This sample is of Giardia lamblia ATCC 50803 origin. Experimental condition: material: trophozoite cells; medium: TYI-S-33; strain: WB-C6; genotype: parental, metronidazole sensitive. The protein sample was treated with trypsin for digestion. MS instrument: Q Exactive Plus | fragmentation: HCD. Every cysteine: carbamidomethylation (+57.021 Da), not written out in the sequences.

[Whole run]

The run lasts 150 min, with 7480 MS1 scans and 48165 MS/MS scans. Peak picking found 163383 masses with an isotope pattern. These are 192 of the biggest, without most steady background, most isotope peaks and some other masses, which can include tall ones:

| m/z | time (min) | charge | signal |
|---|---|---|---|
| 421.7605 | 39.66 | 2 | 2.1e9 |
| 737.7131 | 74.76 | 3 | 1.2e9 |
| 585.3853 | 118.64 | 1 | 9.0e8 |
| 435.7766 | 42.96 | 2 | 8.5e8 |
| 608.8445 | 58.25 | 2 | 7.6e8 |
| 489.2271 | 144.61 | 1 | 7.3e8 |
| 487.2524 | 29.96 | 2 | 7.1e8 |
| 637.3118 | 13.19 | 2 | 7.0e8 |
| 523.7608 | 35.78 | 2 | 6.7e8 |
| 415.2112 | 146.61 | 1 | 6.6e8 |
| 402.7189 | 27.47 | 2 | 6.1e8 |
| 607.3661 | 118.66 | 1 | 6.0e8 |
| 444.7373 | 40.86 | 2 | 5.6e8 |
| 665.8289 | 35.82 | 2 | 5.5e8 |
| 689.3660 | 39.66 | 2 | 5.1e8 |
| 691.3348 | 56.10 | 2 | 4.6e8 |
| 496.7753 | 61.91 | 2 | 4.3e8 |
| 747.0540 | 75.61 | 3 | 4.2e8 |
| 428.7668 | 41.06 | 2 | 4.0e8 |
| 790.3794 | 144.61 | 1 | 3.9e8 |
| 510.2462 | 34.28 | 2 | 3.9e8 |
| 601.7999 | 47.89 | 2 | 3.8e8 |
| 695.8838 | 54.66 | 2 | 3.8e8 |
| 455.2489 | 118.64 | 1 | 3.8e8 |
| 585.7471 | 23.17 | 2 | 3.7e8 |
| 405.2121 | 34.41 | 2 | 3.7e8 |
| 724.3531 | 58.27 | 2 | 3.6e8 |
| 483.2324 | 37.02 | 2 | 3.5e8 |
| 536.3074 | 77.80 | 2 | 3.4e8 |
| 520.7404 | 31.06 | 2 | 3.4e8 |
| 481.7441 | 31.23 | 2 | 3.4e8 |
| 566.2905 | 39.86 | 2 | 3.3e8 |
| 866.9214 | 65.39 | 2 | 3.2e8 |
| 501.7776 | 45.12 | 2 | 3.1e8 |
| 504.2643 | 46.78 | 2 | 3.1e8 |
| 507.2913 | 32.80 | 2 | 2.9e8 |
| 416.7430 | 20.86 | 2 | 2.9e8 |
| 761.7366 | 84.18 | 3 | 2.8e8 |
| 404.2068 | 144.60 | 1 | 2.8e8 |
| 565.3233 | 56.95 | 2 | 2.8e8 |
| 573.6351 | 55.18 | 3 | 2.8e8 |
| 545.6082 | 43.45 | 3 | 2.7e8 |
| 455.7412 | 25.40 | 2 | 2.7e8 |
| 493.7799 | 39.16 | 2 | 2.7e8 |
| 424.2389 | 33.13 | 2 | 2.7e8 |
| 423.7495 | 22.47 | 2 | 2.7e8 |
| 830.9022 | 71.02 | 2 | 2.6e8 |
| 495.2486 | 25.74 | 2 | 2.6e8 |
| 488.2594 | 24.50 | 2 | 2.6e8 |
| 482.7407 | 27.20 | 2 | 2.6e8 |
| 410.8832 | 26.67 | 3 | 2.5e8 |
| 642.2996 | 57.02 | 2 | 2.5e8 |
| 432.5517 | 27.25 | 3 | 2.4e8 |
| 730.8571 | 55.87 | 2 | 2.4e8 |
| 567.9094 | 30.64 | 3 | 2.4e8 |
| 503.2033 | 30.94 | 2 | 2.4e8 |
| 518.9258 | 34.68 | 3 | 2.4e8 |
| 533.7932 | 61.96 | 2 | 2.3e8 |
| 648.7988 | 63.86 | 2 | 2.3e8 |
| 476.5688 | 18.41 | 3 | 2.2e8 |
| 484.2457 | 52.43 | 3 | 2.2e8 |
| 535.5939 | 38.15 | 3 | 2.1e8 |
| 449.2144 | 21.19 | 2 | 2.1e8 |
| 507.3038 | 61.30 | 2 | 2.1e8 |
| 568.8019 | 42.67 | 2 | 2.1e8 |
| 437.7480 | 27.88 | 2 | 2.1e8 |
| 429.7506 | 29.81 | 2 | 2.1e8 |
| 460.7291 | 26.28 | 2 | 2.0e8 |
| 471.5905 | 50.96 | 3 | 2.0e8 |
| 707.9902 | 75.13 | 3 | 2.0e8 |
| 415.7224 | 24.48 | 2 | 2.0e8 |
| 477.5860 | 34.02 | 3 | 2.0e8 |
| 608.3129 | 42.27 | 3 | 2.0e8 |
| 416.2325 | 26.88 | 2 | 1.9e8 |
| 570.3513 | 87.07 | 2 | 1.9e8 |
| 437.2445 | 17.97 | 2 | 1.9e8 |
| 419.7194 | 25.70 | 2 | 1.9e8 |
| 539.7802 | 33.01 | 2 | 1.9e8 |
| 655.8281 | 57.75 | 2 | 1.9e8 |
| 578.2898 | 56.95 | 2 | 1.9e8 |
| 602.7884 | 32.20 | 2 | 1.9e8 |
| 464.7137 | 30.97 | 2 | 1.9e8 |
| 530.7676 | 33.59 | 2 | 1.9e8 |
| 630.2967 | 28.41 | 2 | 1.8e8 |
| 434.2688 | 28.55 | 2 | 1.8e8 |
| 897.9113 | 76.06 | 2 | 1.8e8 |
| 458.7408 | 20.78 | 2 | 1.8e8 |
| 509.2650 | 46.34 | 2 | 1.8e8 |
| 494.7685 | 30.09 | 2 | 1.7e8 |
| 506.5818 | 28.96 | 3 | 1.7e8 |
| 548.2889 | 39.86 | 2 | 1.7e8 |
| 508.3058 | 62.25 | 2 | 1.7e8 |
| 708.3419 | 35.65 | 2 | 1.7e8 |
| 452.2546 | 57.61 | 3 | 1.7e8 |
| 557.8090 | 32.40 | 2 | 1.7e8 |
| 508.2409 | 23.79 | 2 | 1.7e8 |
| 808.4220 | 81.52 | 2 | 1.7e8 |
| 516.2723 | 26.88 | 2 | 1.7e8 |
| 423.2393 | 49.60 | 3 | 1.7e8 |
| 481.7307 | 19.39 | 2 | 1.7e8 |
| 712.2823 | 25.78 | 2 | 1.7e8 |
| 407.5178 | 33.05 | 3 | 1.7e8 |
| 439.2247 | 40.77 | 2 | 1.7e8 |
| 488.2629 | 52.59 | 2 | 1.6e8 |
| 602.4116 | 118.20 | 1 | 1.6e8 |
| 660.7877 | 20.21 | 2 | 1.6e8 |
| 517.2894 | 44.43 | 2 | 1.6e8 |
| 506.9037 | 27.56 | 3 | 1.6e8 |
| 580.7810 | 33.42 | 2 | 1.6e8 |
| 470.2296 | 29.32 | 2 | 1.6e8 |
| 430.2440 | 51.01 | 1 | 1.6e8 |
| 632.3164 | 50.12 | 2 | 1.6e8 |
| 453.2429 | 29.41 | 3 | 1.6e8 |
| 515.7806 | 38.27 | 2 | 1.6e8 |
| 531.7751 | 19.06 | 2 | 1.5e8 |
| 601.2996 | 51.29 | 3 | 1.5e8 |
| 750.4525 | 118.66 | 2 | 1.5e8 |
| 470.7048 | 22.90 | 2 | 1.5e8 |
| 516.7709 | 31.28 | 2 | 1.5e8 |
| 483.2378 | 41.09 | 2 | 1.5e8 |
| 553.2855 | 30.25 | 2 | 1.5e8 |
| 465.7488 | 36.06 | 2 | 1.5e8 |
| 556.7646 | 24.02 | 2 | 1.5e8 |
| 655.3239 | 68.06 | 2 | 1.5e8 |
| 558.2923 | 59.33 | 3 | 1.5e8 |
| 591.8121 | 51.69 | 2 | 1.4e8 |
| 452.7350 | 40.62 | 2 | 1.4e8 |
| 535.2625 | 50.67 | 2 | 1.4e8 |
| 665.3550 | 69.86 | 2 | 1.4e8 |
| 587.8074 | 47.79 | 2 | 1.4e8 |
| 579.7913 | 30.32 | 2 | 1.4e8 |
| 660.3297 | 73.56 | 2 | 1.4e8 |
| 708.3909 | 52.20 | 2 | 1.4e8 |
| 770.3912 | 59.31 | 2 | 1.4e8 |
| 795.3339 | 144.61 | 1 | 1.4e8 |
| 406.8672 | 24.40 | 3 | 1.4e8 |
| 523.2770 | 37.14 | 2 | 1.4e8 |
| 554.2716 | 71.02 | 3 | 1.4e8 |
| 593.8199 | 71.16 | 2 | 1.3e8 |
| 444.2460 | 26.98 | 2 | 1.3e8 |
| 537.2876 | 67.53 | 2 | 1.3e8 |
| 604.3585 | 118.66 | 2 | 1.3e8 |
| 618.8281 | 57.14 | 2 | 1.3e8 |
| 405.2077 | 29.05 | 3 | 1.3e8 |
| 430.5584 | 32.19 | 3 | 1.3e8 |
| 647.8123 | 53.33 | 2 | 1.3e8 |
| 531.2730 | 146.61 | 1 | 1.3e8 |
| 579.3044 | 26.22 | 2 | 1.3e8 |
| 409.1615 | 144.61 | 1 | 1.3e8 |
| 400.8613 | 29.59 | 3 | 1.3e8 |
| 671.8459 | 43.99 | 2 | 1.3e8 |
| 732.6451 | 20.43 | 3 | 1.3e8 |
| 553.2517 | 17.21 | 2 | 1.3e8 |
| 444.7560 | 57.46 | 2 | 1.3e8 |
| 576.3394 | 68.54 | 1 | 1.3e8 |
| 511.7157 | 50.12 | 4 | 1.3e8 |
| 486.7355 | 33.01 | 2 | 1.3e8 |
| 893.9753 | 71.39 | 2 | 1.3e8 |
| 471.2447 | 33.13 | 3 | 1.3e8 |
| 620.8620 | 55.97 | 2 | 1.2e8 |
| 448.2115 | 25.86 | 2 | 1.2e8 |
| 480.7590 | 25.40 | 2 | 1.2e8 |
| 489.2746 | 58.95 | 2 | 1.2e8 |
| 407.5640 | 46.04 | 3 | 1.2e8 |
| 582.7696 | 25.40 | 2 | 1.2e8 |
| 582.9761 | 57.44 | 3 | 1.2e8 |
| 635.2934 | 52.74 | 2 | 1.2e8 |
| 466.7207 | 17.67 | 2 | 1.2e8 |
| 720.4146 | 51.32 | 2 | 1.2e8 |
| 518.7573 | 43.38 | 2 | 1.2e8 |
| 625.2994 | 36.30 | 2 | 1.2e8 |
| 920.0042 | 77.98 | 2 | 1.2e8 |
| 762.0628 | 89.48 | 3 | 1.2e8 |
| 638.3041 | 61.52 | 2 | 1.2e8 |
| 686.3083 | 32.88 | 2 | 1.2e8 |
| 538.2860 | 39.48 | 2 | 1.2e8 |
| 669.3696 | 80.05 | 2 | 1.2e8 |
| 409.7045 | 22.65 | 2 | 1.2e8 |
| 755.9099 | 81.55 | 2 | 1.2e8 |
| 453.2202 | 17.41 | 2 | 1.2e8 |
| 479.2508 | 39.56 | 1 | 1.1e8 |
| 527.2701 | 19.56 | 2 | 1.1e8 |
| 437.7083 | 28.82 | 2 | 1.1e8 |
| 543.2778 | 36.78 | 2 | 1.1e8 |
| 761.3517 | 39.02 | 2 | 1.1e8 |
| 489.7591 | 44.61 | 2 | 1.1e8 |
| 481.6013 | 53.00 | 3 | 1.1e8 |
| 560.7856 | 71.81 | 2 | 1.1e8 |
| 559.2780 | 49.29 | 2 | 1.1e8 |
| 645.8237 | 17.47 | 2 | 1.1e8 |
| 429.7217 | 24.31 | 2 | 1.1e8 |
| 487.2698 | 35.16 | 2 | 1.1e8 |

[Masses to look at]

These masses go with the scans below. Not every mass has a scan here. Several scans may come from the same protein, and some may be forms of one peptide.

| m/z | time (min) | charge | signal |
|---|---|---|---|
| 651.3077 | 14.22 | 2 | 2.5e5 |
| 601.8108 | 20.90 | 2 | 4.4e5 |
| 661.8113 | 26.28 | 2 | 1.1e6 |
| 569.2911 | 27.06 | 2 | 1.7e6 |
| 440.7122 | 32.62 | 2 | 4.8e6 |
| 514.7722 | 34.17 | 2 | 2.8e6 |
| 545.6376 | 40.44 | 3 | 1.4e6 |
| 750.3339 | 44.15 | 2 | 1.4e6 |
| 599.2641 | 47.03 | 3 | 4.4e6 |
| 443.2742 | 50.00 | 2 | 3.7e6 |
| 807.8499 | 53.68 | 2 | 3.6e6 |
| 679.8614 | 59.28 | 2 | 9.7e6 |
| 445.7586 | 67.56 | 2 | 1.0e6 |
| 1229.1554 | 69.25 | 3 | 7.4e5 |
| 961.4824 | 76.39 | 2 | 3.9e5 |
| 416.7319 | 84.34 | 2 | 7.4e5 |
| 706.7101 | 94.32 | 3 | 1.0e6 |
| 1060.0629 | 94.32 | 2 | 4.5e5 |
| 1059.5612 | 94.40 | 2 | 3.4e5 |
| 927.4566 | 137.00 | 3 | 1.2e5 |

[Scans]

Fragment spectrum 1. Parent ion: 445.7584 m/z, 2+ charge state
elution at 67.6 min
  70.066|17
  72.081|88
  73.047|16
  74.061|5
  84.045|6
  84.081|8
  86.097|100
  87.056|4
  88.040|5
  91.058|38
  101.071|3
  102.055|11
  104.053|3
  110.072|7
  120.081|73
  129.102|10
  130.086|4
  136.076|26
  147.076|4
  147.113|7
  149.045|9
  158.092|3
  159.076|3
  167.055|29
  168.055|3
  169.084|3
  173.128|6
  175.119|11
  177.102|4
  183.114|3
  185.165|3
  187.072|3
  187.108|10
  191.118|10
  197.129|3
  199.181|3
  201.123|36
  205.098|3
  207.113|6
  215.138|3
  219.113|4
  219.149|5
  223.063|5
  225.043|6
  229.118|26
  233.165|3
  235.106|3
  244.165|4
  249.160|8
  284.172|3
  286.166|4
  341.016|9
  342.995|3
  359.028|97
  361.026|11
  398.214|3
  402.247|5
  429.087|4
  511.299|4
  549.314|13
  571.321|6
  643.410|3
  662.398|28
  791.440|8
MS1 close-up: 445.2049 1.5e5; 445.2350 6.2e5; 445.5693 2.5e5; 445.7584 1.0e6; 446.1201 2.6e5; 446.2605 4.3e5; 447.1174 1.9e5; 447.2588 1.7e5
Candidates: {"VELFNLR": "almost certain, 99%"}
From: Uncharacterized protein (GL50803_0033513, A8BK67)
Identified fragments: 175.119 -> y1, 402.247 -> y3, 549.314 -> y4, 662.398 -> y5, 791.440 -> y6, 229.118 -> b2, 158.092 -> y1-NH3, 201.123 -> a2, 72.081 -> immonium V, 84.045 -> immonium E-H2O, 86.097 -> immonium L/I, 87.056 -> immonium N, 102.055 -> immonium E, 120.081 -> immonium F

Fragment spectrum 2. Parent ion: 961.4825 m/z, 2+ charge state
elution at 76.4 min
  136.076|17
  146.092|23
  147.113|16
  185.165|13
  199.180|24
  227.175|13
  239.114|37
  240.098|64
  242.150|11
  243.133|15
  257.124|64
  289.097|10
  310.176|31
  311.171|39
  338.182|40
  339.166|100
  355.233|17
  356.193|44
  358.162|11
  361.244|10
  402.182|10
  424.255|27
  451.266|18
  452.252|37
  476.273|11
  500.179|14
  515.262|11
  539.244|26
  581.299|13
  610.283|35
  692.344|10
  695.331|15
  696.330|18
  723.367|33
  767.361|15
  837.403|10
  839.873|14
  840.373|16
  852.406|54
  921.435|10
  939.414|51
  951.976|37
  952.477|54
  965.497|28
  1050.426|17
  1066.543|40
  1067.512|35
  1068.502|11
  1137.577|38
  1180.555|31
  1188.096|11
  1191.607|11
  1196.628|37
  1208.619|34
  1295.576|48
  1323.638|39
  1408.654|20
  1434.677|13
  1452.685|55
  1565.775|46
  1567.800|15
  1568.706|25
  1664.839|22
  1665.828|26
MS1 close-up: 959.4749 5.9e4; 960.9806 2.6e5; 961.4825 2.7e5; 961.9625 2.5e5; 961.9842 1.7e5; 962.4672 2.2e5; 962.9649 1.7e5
Candidates: {"QQVIEDAATIELANDYK isolated at M+1": "almost certain, 99%"}
From: Ankyrin repeat protein 1 (GL50803_0011165, A8B823)
Identified fragments: 147.113 -> y1, 310.176 -> y2, 539.244 -> y4, 610.283 -> y5, 723.367 -> y6, 852.406 -> y7, 965.497 -> y8, 1066.543 -> y9, 1137.577 -> y10, 1208.619 -> y11, 1323.638 -> y12, 1452.685 -> y13, 1565.775 -> y14, 1664.839 -> y15, 257.124 -> b2, 356.193 -> b3, 1434.677 -> y13-H2O, 239.114 -> b2-H2O, 240.098 -> b2-NH3, 338.182 -> b3-H2O, 339.166 -> b3-NH3, 451.266 -> b4-H2O, 452.252 -> b4-NH3, 695.331 -> b6-H2O, 767.361 -> b7-NH3, 837.403 -> b8-H2O, 951.976 -> p-H2O++, 243.133 -> int. IE, 358.162 -> int. IED, 136.076 -> immonium Y, 696.330 -> b6-H2O 13C, 952.477 -> p-H2O++ 13C, 1665.828 -> y15 13C

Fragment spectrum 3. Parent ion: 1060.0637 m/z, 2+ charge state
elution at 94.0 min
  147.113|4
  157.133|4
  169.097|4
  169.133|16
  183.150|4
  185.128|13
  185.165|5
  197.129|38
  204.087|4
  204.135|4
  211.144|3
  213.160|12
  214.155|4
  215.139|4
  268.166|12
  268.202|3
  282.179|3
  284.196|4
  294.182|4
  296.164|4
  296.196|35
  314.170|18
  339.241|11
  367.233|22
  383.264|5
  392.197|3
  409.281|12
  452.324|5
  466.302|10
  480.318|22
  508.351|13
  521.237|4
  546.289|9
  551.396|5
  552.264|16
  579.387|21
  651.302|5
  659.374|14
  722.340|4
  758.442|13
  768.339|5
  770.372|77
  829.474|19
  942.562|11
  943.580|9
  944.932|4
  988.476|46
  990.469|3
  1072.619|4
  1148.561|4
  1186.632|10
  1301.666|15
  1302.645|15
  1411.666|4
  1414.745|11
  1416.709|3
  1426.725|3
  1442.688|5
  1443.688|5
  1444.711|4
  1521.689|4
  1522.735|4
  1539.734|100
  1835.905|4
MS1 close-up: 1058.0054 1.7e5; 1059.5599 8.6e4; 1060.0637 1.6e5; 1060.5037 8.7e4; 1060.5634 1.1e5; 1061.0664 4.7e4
Candidates: {"IVAPVVPPELDPEQIEGMGK isolated at M+1": "almost certain, 99%"}
From: Ankyrin repeat protein 1 (GL50803_0011165, A8B823)
Identified fragments: 147.113 -> y1, 204.135 -> y2, 392.197 -> y4, 521.237 -> y5, 988.476 -> y9, 1442.688 -> y13, 1539.734 -> y14, 770.372 -> y14++, 213.160 -> b2, 284.196 -> b3, 480.318 -> b5, 579.387 -> b6, 185.165 -> a2, 452.324 -> a5, 551.396 -> a6, 169.097 -> int. AP, 169.133 -> int. PV-CO, 197.129 -> int. PV, 268.166 -> int. VAP, 294.182 -> int. VPP, 296.196 -> int. PVV, 367.233 -> int. VAPV, 552.264 -> int. PPELD, 1443.688 -> y13 13C

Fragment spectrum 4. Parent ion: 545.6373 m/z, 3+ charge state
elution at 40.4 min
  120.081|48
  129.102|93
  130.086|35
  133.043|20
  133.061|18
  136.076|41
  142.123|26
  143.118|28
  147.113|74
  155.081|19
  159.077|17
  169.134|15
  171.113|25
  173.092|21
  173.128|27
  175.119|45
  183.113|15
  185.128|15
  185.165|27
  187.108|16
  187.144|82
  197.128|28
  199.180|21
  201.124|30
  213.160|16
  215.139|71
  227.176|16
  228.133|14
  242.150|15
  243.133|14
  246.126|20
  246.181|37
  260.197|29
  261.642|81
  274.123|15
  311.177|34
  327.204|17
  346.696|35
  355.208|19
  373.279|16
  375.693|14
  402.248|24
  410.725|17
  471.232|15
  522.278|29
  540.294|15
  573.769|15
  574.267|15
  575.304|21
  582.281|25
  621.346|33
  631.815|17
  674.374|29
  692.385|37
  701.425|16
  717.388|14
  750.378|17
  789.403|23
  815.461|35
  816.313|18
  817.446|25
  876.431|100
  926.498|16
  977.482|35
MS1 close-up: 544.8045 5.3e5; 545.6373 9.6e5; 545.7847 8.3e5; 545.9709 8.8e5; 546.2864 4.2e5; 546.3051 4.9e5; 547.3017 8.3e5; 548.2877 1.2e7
Candidates: {"HRLDVAQNDNVILK": "almost certain, 99%"}
From: Ankyrin repeat protein 1 (GL50803_0011165, A8B823)
Identified fragments: 147.113 -> y1, 260.197 -> y2, 373.279 -> y3, 187.144 -> y3++, 701.425 -> y6, 815.461 -> y7, 522.278 -> b4, 261.642 -> b4++, 621.346 -> b5, 311.177 -> b5++, 692.385 -> b6, 346.696 -> b6++, 410.725 -> b7++, 582.281 -> b10++, 631.815 -> b11++, 129.102 -> y1-H2O, 130.086 -> y1-NH3, 926.498 -> y8-NH3, 674.374 -> b6-H2O, 573.769 -> b10-NH3++, 327.204 -> int. NVI, 574.267 -> b10-NH3++ 13C

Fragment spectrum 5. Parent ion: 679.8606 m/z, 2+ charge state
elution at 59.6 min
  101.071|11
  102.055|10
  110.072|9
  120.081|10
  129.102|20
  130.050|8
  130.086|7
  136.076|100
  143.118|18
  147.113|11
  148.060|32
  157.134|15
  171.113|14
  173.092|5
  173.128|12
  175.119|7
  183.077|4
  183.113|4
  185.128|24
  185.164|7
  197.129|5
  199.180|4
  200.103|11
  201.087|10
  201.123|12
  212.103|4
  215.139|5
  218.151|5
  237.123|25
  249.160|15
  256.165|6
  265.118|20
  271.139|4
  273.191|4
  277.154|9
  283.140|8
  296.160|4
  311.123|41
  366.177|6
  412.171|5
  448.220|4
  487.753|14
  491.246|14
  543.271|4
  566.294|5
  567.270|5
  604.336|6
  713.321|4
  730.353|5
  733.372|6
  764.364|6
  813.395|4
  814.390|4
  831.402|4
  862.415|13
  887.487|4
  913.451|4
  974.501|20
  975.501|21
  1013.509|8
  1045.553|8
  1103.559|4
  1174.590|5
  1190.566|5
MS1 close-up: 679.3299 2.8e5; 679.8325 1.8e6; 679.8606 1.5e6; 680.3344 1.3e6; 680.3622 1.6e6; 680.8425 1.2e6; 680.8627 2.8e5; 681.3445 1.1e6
Candidates: {"LAAQLEEITQDK": "almost certain, 99%"}
From: Uncharacterized protein (GL50803_0033513, A8BK67)
Identified fragments: 147.113 -> y1, 491.246 -> y4, 604.336 -> y5, 733.372 -> y6, 862.415 -> y7, 975.501 -> y8, 1103.559 -> y9, 1174.590 -> y10, 185.128 -> b2, 256.165 -> b3, 129.102 -> y1-H2O, 130.086 -> y1-NH3, 157.134 -> a2, 101.071 -> immonium Q, 102.055 -> immonium E

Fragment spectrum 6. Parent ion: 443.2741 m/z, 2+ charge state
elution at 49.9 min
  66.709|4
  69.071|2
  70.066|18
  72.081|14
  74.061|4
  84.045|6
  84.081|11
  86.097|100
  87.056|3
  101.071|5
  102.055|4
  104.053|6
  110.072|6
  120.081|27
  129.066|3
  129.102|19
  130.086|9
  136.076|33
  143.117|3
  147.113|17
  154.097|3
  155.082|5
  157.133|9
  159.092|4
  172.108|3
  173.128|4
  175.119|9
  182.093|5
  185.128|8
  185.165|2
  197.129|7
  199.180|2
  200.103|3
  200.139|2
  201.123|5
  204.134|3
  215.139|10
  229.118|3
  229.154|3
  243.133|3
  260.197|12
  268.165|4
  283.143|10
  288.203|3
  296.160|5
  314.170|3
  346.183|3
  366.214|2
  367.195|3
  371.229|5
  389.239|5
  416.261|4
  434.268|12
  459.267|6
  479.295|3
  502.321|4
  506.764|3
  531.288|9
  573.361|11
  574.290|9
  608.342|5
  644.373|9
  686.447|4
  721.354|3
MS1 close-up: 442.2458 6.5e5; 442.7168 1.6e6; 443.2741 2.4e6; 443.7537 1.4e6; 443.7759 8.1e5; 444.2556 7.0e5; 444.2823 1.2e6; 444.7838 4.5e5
Candidates: {"QAIAIELK": "almost certain, 99%"}
From: Ankyrin repeat protein 1 (GL50803_0011165, A8B823)
Identified fragments: 147.113 -> y1, 260.197 -> y2, 389.239 -> y3, 502.321 -> y4, 573.361 -> y5, 686.447 -> y6, 200.103 -> b2, 129.102 -> y1-H2O, 130.086 -> y1-NH3, 371.229 -> y3-H2O, 182.093 -> b2-H2O, 296.160 -> b3-NH3, 366.214 -> b4-H2O, 367.195 -> b4-NH3, 479.295 -> b5-H2O, 608.342 -> b6-H2O, 101.071 -> a1, 172.108 -> a2, 434.268 -> p-H2O++, 157.133 -> int. AI-CO, 185.128 -> int. AI, 215.139 -> int. IE-CO, 243.133 -> int. IE, 314.170 -> int. AIE, 84.045 -> immonium E-H2O, 84.081 -> immonium K-NH3, 86.097 -> immonium L/I, 102.055 -> immonium E

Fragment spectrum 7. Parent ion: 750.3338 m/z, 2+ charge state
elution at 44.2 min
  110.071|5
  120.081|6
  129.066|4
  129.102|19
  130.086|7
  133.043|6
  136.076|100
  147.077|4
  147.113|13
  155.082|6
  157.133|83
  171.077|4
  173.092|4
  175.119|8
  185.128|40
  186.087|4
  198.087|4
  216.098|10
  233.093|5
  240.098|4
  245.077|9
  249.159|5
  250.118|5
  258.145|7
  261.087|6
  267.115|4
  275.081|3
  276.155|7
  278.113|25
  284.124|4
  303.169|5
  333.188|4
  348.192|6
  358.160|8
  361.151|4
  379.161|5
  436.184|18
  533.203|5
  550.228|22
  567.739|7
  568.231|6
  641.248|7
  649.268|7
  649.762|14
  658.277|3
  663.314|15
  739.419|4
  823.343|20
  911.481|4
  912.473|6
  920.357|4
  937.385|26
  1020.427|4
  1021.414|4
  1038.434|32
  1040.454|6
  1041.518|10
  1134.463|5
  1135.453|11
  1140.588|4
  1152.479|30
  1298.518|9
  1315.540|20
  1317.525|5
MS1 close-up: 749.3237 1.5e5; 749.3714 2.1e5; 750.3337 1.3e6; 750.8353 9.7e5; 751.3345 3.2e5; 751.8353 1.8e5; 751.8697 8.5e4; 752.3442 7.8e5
Candidates: {"AIYNTNCLNCEK": "almost certain, 99%"}
From: Ankyrin repeat protein 1 (GL50803_0011165, A8B823)
Identified fragments: 147.113 -> y1, 276.155 -> y2, 436.184 -> y3, 550.228 -> y4, 663.314 -> y5, 823.343 -> y6, 937.385 -> y7, 1038.434 -> y8, 1152.479 -> y9, 1315.540 -> y10, 658.277 -> y10++, 185.128 -> b2, 348.192 -> b3, 129.102 -> y1-H2O, 130.086 -> y1-NH3, 258.145 -> y2-H2O, 533.203 -> y4-NH3, 920.357 -> y7-NH3, 1020.427 -> y8-H2O, 1021.414 -> y8-NH3, 1134.463 -> y9-H2O, 1135.453 -> y9-NH3, 567.739 -> y9-H2O++, 568.231 -> y9-NH3++, 1298.518 -> y10-NH3, 649.268 -> y10-H2O++, 649.762 -> y10-NH3++, 157.133 -> a2, 198.087 -> int. NT-H2O, 216.098 -> int. NT, 250.118 -> int. YN-CO, 275.081 -> int. NC, 278.113 -> int. YN, 361.151 -> int. YNT-H2O, 379.161 -> int. YNT, 133.043 -> immonium C(cam), 136.076 -> immonium Y

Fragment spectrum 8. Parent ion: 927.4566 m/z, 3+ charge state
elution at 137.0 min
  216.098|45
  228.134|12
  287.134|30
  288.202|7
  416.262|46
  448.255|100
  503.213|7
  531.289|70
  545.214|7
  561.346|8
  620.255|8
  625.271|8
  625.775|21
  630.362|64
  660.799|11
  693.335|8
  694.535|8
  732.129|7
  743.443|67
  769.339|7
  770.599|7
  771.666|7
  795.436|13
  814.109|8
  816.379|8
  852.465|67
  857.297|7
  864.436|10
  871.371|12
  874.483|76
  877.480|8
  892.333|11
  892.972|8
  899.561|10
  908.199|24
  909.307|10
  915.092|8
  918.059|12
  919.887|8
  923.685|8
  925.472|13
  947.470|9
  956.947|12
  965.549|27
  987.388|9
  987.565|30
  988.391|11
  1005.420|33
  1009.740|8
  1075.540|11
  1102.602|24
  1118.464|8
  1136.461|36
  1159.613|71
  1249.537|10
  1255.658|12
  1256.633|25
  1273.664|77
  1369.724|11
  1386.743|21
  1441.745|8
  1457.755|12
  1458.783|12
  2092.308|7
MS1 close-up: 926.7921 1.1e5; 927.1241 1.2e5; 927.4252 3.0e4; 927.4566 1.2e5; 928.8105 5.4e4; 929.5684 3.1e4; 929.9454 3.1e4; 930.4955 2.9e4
Candidates: {"TNAMDETELMLAALNGDLMLVDQLR isolated at M+3": "almost certain, 99%"}
From: Ankyrin repeat protein 1 (GL50803_0011165, A8B823)
Identified fragments: 288.202 -> y2, 416.262 -> y3, 531.289 -> y4, 630.362 -> y5, 743.443 -> y6, 874.483 -> y7, 987.565 -> y8, 1102.602 -> y9, 1159.613 -> y10, 1273.664 -> y11, 1386.743 -> y12, 216.098 -> b2, 287.134 -> b3, 892.333 -> b8, 1005.420 -> b9, 1136.461 -> b10, 1249.537 -> b11, 1255.658 -> y11-H2O, 1256.633 -> y11-NH3, 1369.724 -> y12-NH3, 988.391 -> b9-NH3, 228.134 -> int. LN

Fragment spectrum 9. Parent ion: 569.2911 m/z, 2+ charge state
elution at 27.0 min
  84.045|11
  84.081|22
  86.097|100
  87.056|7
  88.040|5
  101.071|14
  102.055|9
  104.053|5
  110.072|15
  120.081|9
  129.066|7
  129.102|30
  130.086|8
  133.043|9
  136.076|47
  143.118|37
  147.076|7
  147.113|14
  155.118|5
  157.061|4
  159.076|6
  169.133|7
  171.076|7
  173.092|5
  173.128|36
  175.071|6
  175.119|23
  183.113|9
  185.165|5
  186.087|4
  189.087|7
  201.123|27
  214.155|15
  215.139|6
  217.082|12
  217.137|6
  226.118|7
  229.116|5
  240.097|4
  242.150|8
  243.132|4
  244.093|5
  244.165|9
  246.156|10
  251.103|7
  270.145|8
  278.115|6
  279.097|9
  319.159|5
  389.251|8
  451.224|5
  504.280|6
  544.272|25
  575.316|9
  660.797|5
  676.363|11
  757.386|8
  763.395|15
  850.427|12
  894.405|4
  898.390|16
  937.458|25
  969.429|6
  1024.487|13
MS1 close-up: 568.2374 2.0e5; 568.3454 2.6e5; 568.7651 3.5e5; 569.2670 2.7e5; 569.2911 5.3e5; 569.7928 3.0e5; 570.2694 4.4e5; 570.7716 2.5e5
Candidates: {"LSSSSTADTLR": "almost certain, 99%"}
From: Ankyrin repeat protein 1 (GL50803_0011165, A8B823)
Identified fragments: 175.119 -> y1, 389.251 -> y3, 504.280 -> y4, 575.316 -> y5, 676.363 -> y6, 763.395 -> y7, 850.427 -> y8, 937.458 -> y9, 1024.487 -> y10, 201.123 -> b2, 183.113 -> b2-H2O, 270.145 -> b3-H2O, 173.128 -> a2, 86.097 -> immonium L/I, 88.040 -> immonium D

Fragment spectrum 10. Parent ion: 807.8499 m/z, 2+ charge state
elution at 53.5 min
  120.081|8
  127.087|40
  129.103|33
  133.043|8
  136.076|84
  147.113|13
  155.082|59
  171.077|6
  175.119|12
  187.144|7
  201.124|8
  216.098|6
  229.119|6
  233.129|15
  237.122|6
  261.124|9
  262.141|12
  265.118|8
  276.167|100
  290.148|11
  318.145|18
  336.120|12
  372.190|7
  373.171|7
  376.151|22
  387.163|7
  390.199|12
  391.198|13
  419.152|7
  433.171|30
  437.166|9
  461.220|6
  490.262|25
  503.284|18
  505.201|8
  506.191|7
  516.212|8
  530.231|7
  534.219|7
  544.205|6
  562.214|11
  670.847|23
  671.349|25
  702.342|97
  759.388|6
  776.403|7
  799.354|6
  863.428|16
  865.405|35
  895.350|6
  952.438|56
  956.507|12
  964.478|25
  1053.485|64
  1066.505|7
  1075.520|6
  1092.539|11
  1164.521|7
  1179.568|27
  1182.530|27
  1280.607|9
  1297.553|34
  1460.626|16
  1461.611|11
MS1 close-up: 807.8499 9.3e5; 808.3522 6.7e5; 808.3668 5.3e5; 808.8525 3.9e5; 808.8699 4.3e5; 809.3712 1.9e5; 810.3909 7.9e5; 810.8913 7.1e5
Candidates: {"GPYDETSYPDVDTR": "almost certain, 99%"}
From: Vacuolar protein sorting-associated protein 29 (GL50803_00103855, A0A644F1B7)
Identified fragments: 175.119 -> y1, 276.167 -> y2, 391.198 -> y3, 490.262 -> y4, 702.342 -> y6, 865.405 -> y7, 952.438 -> y8, 1053.485 -> y9, 1182.530 -> y10, 1297.553 -> y11, 1460.626 -> y12, 155.082 -> b2, 318.145 -> b3, 433.171 -> b4, 562.214 -> b5, 1164.521 -> y10-H2O, 544.205 -> b5-H2O, 895.350 -> b8-H2O, 127.087 -> a2, 290.148 -> a3, 534.219 -> a5, 233.129 -> int. PY-CO, 261.124 -> int. PY, 376.151 -> int. PYD, 136.076 -> immonium Y

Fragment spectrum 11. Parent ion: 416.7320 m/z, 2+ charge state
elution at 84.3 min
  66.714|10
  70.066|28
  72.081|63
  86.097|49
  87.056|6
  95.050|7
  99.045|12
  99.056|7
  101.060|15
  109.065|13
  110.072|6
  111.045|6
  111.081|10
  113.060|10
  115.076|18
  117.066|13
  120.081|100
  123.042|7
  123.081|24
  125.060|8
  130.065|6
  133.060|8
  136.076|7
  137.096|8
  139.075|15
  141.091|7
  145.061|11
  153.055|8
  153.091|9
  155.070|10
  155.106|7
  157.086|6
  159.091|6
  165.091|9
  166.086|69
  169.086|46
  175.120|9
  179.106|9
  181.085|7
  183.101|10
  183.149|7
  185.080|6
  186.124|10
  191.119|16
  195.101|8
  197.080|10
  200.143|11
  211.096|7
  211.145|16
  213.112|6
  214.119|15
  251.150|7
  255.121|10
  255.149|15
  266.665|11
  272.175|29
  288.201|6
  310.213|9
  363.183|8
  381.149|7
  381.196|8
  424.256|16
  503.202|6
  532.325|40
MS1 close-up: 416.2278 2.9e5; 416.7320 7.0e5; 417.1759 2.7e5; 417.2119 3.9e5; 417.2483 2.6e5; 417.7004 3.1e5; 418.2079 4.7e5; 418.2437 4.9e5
Candidates: unidentified

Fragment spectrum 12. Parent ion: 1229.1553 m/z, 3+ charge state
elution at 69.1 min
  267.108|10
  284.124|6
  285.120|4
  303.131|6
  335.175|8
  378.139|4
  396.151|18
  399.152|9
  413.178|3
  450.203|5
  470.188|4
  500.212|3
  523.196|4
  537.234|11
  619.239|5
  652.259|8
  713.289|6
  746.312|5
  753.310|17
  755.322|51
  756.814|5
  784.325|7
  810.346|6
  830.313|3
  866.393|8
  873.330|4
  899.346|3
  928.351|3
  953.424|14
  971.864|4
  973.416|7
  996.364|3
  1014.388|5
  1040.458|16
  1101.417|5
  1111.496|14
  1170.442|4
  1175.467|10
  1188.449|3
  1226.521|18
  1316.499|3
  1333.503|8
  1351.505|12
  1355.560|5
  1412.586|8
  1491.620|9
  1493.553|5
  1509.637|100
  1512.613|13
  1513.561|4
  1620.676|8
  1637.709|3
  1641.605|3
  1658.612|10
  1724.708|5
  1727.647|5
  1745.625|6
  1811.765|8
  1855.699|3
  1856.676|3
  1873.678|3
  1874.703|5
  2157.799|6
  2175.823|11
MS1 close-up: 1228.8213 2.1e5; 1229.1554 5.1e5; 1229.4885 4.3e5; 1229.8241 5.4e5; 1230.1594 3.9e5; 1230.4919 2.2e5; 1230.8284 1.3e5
Candidates: {"EHEPGYADDSSYCFSQSSQPGEDASSLTDSDGMK isolated at M+1": "almost certain, 99%"}
From: Vacuolar protein sorting-associated protein 29 (GL50803_00103855, A0A644F1B7)
Identified fragments: 335.175 -> y3, 450.203 -> y4, 537.234 -> y5, 652.259 -> y6, 753.310 -> y7, 866.393 -> y8, 953.424 -> y9, 1040.458 -> y10, 1111.496 -> y11, 1226.521 -> y12, 1355.560 -> y13, 1412.586 -> y14, 1509.637 -> y15, 755.322 -> y15++, 1637.709 -> y16, 1724.708 -> y17, 1811.765 -> y18, 267.108 -> b2, 396.151 -> b3, 713.289 -> b6, 784.325 -> b7, 899.346 -> b8, 1014.388 -> b9, 1101.417 -> b10, 1188.449 -> b11, 1351.505 -> b12, 1658.612 -> b14, 1745.625 -> b15, 873.330 -> b15++, 1873.678 -> b16, 2175.823 -> b19, 1491.620 -> y15-H2O, 746.312 -> y15-H2O++, 1620.676 -> y16-NH3, 810.346 -> y16-H2O++, 378.139 -> b3-H2O, 996.364 -> b9-H2O, 1170.442 -> b11-H2O, 1333.503 -> b12-H2O, 1727.647 -> b15-H2O, 1855.699 -> b16-H2O, 1856.676 -> b16-NH3, 928.351 -> b16-H2O++, 971.864 -> b17-H2O++, 2157.799 -> b19-H2O, 284.124 -> int. EPG, 285.120 -> int. SQS-H2O, 303.131 -> int. SQS, 399.152 -> int. PGED, 470.188 -> int. PGEDA, 523.196 -> int. CFSQ, 619.239 -> int. PGYADD

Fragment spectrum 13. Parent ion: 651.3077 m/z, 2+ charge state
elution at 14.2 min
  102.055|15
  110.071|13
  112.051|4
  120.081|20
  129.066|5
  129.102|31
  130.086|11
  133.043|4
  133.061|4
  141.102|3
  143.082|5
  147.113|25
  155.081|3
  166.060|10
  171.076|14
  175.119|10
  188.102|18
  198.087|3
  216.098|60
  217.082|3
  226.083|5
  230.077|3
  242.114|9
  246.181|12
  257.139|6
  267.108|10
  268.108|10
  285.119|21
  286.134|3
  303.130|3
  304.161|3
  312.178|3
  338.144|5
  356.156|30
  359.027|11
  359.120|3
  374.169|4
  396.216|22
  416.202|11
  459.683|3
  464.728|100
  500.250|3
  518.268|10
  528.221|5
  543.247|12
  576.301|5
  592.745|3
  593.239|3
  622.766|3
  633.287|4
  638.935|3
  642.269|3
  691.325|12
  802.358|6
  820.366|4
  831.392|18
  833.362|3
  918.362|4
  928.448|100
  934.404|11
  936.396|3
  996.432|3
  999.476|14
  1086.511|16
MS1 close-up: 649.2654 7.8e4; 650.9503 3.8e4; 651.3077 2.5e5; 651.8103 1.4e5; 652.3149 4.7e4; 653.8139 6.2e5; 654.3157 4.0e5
Candidates: {"NTSAPPTDTQGGR": "almost certain, 99%"}
From: Ankyrin repeat protein 1 (GL50803_0011165, A8B823)
Identified fragments: 175.119 -> y1, 518.268 -> y5, 633.287 -> y6, 831.392 -> y8, 416.202 -> y8++, 928.448 -> y9, 464.728 -> y9++, 999.476 -> y10, 500.250 -> y10++, 1086.511 -> y11, 216.098 -> b2, 303.130 -> b3, 374.169 -> b4, 198.087 -> b2-H2O, 285.119 -> b3-H2O, 356.156 -> b4-H2O, 996.432 -> b10-NH3, 188.102 -> a2, 217.082 -> int. TD

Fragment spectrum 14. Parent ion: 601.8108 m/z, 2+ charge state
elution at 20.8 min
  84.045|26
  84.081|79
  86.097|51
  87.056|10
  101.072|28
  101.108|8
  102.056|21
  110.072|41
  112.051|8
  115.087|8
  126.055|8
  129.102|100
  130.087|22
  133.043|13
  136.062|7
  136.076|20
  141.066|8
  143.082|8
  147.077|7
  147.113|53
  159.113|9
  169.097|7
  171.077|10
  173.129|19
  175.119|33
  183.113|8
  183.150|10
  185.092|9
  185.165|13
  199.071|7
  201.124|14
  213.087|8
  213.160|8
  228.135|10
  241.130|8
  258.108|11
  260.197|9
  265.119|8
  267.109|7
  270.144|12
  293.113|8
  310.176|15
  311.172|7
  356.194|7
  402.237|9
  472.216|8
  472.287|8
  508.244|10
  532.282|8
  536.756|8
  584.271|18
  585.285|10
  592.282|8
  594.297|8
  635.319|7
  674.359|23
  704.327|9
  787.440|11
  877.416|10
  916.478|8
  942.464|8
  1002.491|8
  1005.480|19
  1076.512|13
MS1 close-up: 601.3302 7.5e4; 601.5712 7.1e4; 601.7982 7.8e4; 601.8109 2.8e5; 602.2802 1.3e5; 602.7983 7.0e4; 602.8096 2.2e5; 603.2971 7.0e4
Candidates: {"GTQELAATQQR": "more likely than not, 75%"}
From: Uncharacterized protein (GL50803_0015936, A8BBY9), if the peptide is right
Identified fragments: 175.119 -> y1, 532.282 -> y4, 674.359 -> y6, 787.440 -> y7, 916.478 -> y8, 141.066 -> b2-H2O, 84.045 -> immonium E-H2O, 86.097 -> immonium L/I, 101.072 -> immonium Q, 102.056 -> immonium E

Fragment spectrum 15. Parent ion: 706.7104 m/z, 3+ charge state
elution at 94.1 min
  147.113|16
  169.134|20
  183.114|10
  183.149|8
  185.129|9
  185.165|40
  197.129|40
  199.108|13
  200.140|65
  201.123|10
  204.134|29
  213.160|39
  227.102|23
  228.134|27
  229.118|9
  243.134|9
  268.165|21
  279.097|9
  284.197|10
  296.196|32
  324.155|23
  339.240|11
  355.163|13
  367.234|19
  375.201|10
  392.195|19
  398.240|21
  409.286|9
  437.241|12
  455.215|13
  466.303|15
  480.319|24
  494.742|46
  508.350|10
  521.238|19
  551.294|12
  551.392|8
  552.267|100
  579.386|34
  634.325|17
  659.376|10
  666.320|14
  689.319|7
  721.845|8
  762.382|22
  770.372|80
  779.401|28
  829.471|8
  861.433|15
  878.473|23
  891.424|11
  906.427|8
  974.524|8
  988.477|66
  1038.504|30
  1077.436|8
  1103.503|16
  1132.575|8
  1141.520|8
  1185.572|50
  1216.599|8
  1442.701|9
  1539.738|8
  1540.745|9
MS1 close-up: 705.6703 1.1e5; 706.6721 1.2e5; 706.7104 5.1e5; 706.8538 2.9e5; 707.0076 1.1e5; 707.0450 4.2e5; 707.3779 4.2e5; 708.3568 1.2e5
Candidates: {"IVAPVVPPELDPEQIEGMGK": "almost certain, 99%"}
From: Ankyrin repeat protein 1 (GL50803_0011165, A8B823)
Identified fragments: 147.113 -> y1, 204.134 -> y2, 392.195 -> y4, 521.238 -> y5, 634.325 -> y6, 762.382 -> y7, 891.424 -> y8, 988.477 -> y9, 494.742 -> y9++, 1103.503 -> y10, 1216.599 -> y11, 721.845 -> y13++, 1539.738 -> y14, 770.372 -> y14++, 213.160 -> b2, 284.197 -> b3, 480.319 -> b5, 579.386 -> b6, 185.165 -> a2, 551.392 -> a6, 268.165 -> int. VAP, 296.196 -> int. PVV, 324.155 -> int. PPE, 355.163 -> int. PEQ, 367.234 -> int. VAPV, 437.241 -> int. PPEL, 455.215 -> int. PELD, 552.267 -> int. PPELD, 1540.745 -> y14 13C

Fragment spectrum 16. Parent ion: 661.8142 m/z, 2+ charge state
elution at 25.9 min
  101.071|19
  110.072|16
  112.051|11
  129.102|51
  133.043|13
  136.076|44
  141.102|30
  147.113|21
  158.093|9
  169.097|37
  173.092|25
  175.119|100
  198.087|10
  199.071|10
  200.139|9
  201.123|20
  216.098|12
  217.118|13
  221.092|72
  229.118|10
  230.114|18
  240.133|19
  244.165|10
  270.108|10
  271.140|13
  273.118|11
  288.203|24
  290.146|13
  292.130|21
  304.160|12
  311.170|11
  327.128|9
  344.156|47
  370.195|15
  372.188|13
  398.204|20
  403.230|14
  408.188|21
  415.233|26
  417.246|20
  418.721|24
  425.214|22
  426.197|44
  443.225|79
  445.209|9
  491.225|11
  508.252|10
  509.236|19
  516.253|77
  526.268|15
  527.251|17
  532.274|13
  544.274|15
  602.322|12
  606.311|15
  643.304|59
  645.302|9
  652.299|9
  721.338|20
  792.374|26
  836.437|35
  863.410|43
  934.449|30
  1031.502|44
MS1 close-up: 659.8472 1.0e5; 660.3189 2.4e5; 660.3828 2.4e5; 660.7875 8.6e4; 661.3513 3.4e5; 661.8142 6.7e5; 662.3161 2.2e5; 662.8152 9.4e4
Candidates: {"YGAPAAADTTQEK": "almost certain, 99%"}
From: Uncharacterized protein (GL50803_0033513, A8BK67)
Identified fragments: 147.113 -> y1, 606.311 -> y5, 721.338 -> y6, 792.374 -> y7, 863.410 -> y8, 934.449 -> y9, 1031.502 -> y10, 516.253 -> y10++, 221.092 -> b2, 292.130 -> b3, 129.102 -> y1-H2O, 240.133 -> int. APA, 311.170 -> int. APAA, 426.197 -> int. PAAAD, 101.071 -> immonium Q, 136.076 -> immonium Y

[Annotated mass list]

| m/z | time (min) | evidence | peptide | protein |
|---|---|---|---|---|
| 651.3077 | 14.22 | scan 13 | NTSAPPTDTQGGR | Ankyrin repeat protein 1 (A8B823) |
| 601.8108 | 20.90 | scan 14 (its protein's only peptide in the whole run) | GTQELAATQQR (uncertain) | Uncharacterized protein (A8BBY9), if the peptide is right (rests on one peptide) |
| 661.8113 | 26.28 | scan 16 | YGAPAAADTTQEK | Uncharacterized protein (A8BK67) |
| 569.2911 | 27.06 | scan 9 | LSSSSTADTLR | Ankyrin repeat protein 1 (A8B823) |
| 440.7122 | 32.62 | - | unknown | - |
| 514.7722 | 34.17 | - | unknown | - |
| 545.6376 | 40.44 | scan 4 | HRLDVAQNDNVILK | Ankyrin repeat protein 1 (A8B823) |
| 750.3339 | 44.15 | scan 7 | AIYNTNCLNCEK | Ankyrin repeat protein 1 (A8B823) |
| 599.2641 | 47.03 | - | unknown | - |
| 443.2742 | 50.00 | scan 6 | QAIAIELK | Ankyrin repeat protein 1 (A8B823) |
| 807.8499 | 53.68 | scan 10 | GPYDETSYPDVDTR | Vacuolar protein sorting-associated protein 29 (A0A644F1B7) |
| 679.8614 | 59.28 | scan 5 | LAAQLEEITQDK | Uncharacterized protein (A8BK67) |
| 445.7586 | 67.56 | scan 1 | VELFNLR | Uncharacterized protein (A8BK67) |
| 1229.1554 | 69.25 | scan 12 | EHEPGYADDSSYCFSQSSQPGEDASSLTDSDGMK isolated at M+1 | Vacuolar protein sorting-associated protein 29 (A0A644F1B7) |
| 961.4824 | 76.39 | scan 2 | QQVIEDAATIELANDYK isolated at M+1 | Ankyrin repeat protein 1 (A8B823) |
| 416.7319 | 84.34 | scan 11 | unknown | - |
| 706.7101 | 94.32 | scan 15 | IVAPVVPPELDPEQIEGMGK | Ankyrin repeat protein 1 (A8B823) |
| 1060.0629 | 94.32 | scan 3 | IVAPVVPPELDPEQIEGMGK isolated at M+1 | Ankyrin repeat protein 1 (A8B823) |
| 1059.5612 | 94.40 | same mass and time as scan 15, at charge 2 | IVAPVVPPELDPEQIEGMGK | Ankyrin repeat protein 1 (A8B823) |
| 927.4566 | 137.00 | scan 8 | TNAMDETELMLAALNGDLMLVDQLR isolated at M+3 | Ankyrin repeat protein 1 (A8B823) |

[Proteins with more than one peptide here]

- Scans 1, 5 and 16: 3 peptides of Uncharacterized protein (GL50803_0033513, A8BK67). These scans cover residues 76-87, 141-147 and 429-441 of its 489 residues.
- Scans 2, 3, 4, 6, 7, 8, 9, 13 and 15: 8 peptides of Ankyrin repeat protein 1 (GL50803_0011165, A8B823). These scans cover residues 182-194, 228-247, 255-266, 287-300, 399-415, 434-444, 561-585 and 733-740 of its 748 residues.
- Scans 10 and 12: 2 peptides of Vacuolar protein sorting-associated protein 29 (GL50803_00103855, A0A644F1B7). These scans cover residues 64-77 and 143-176 of its 461 residues.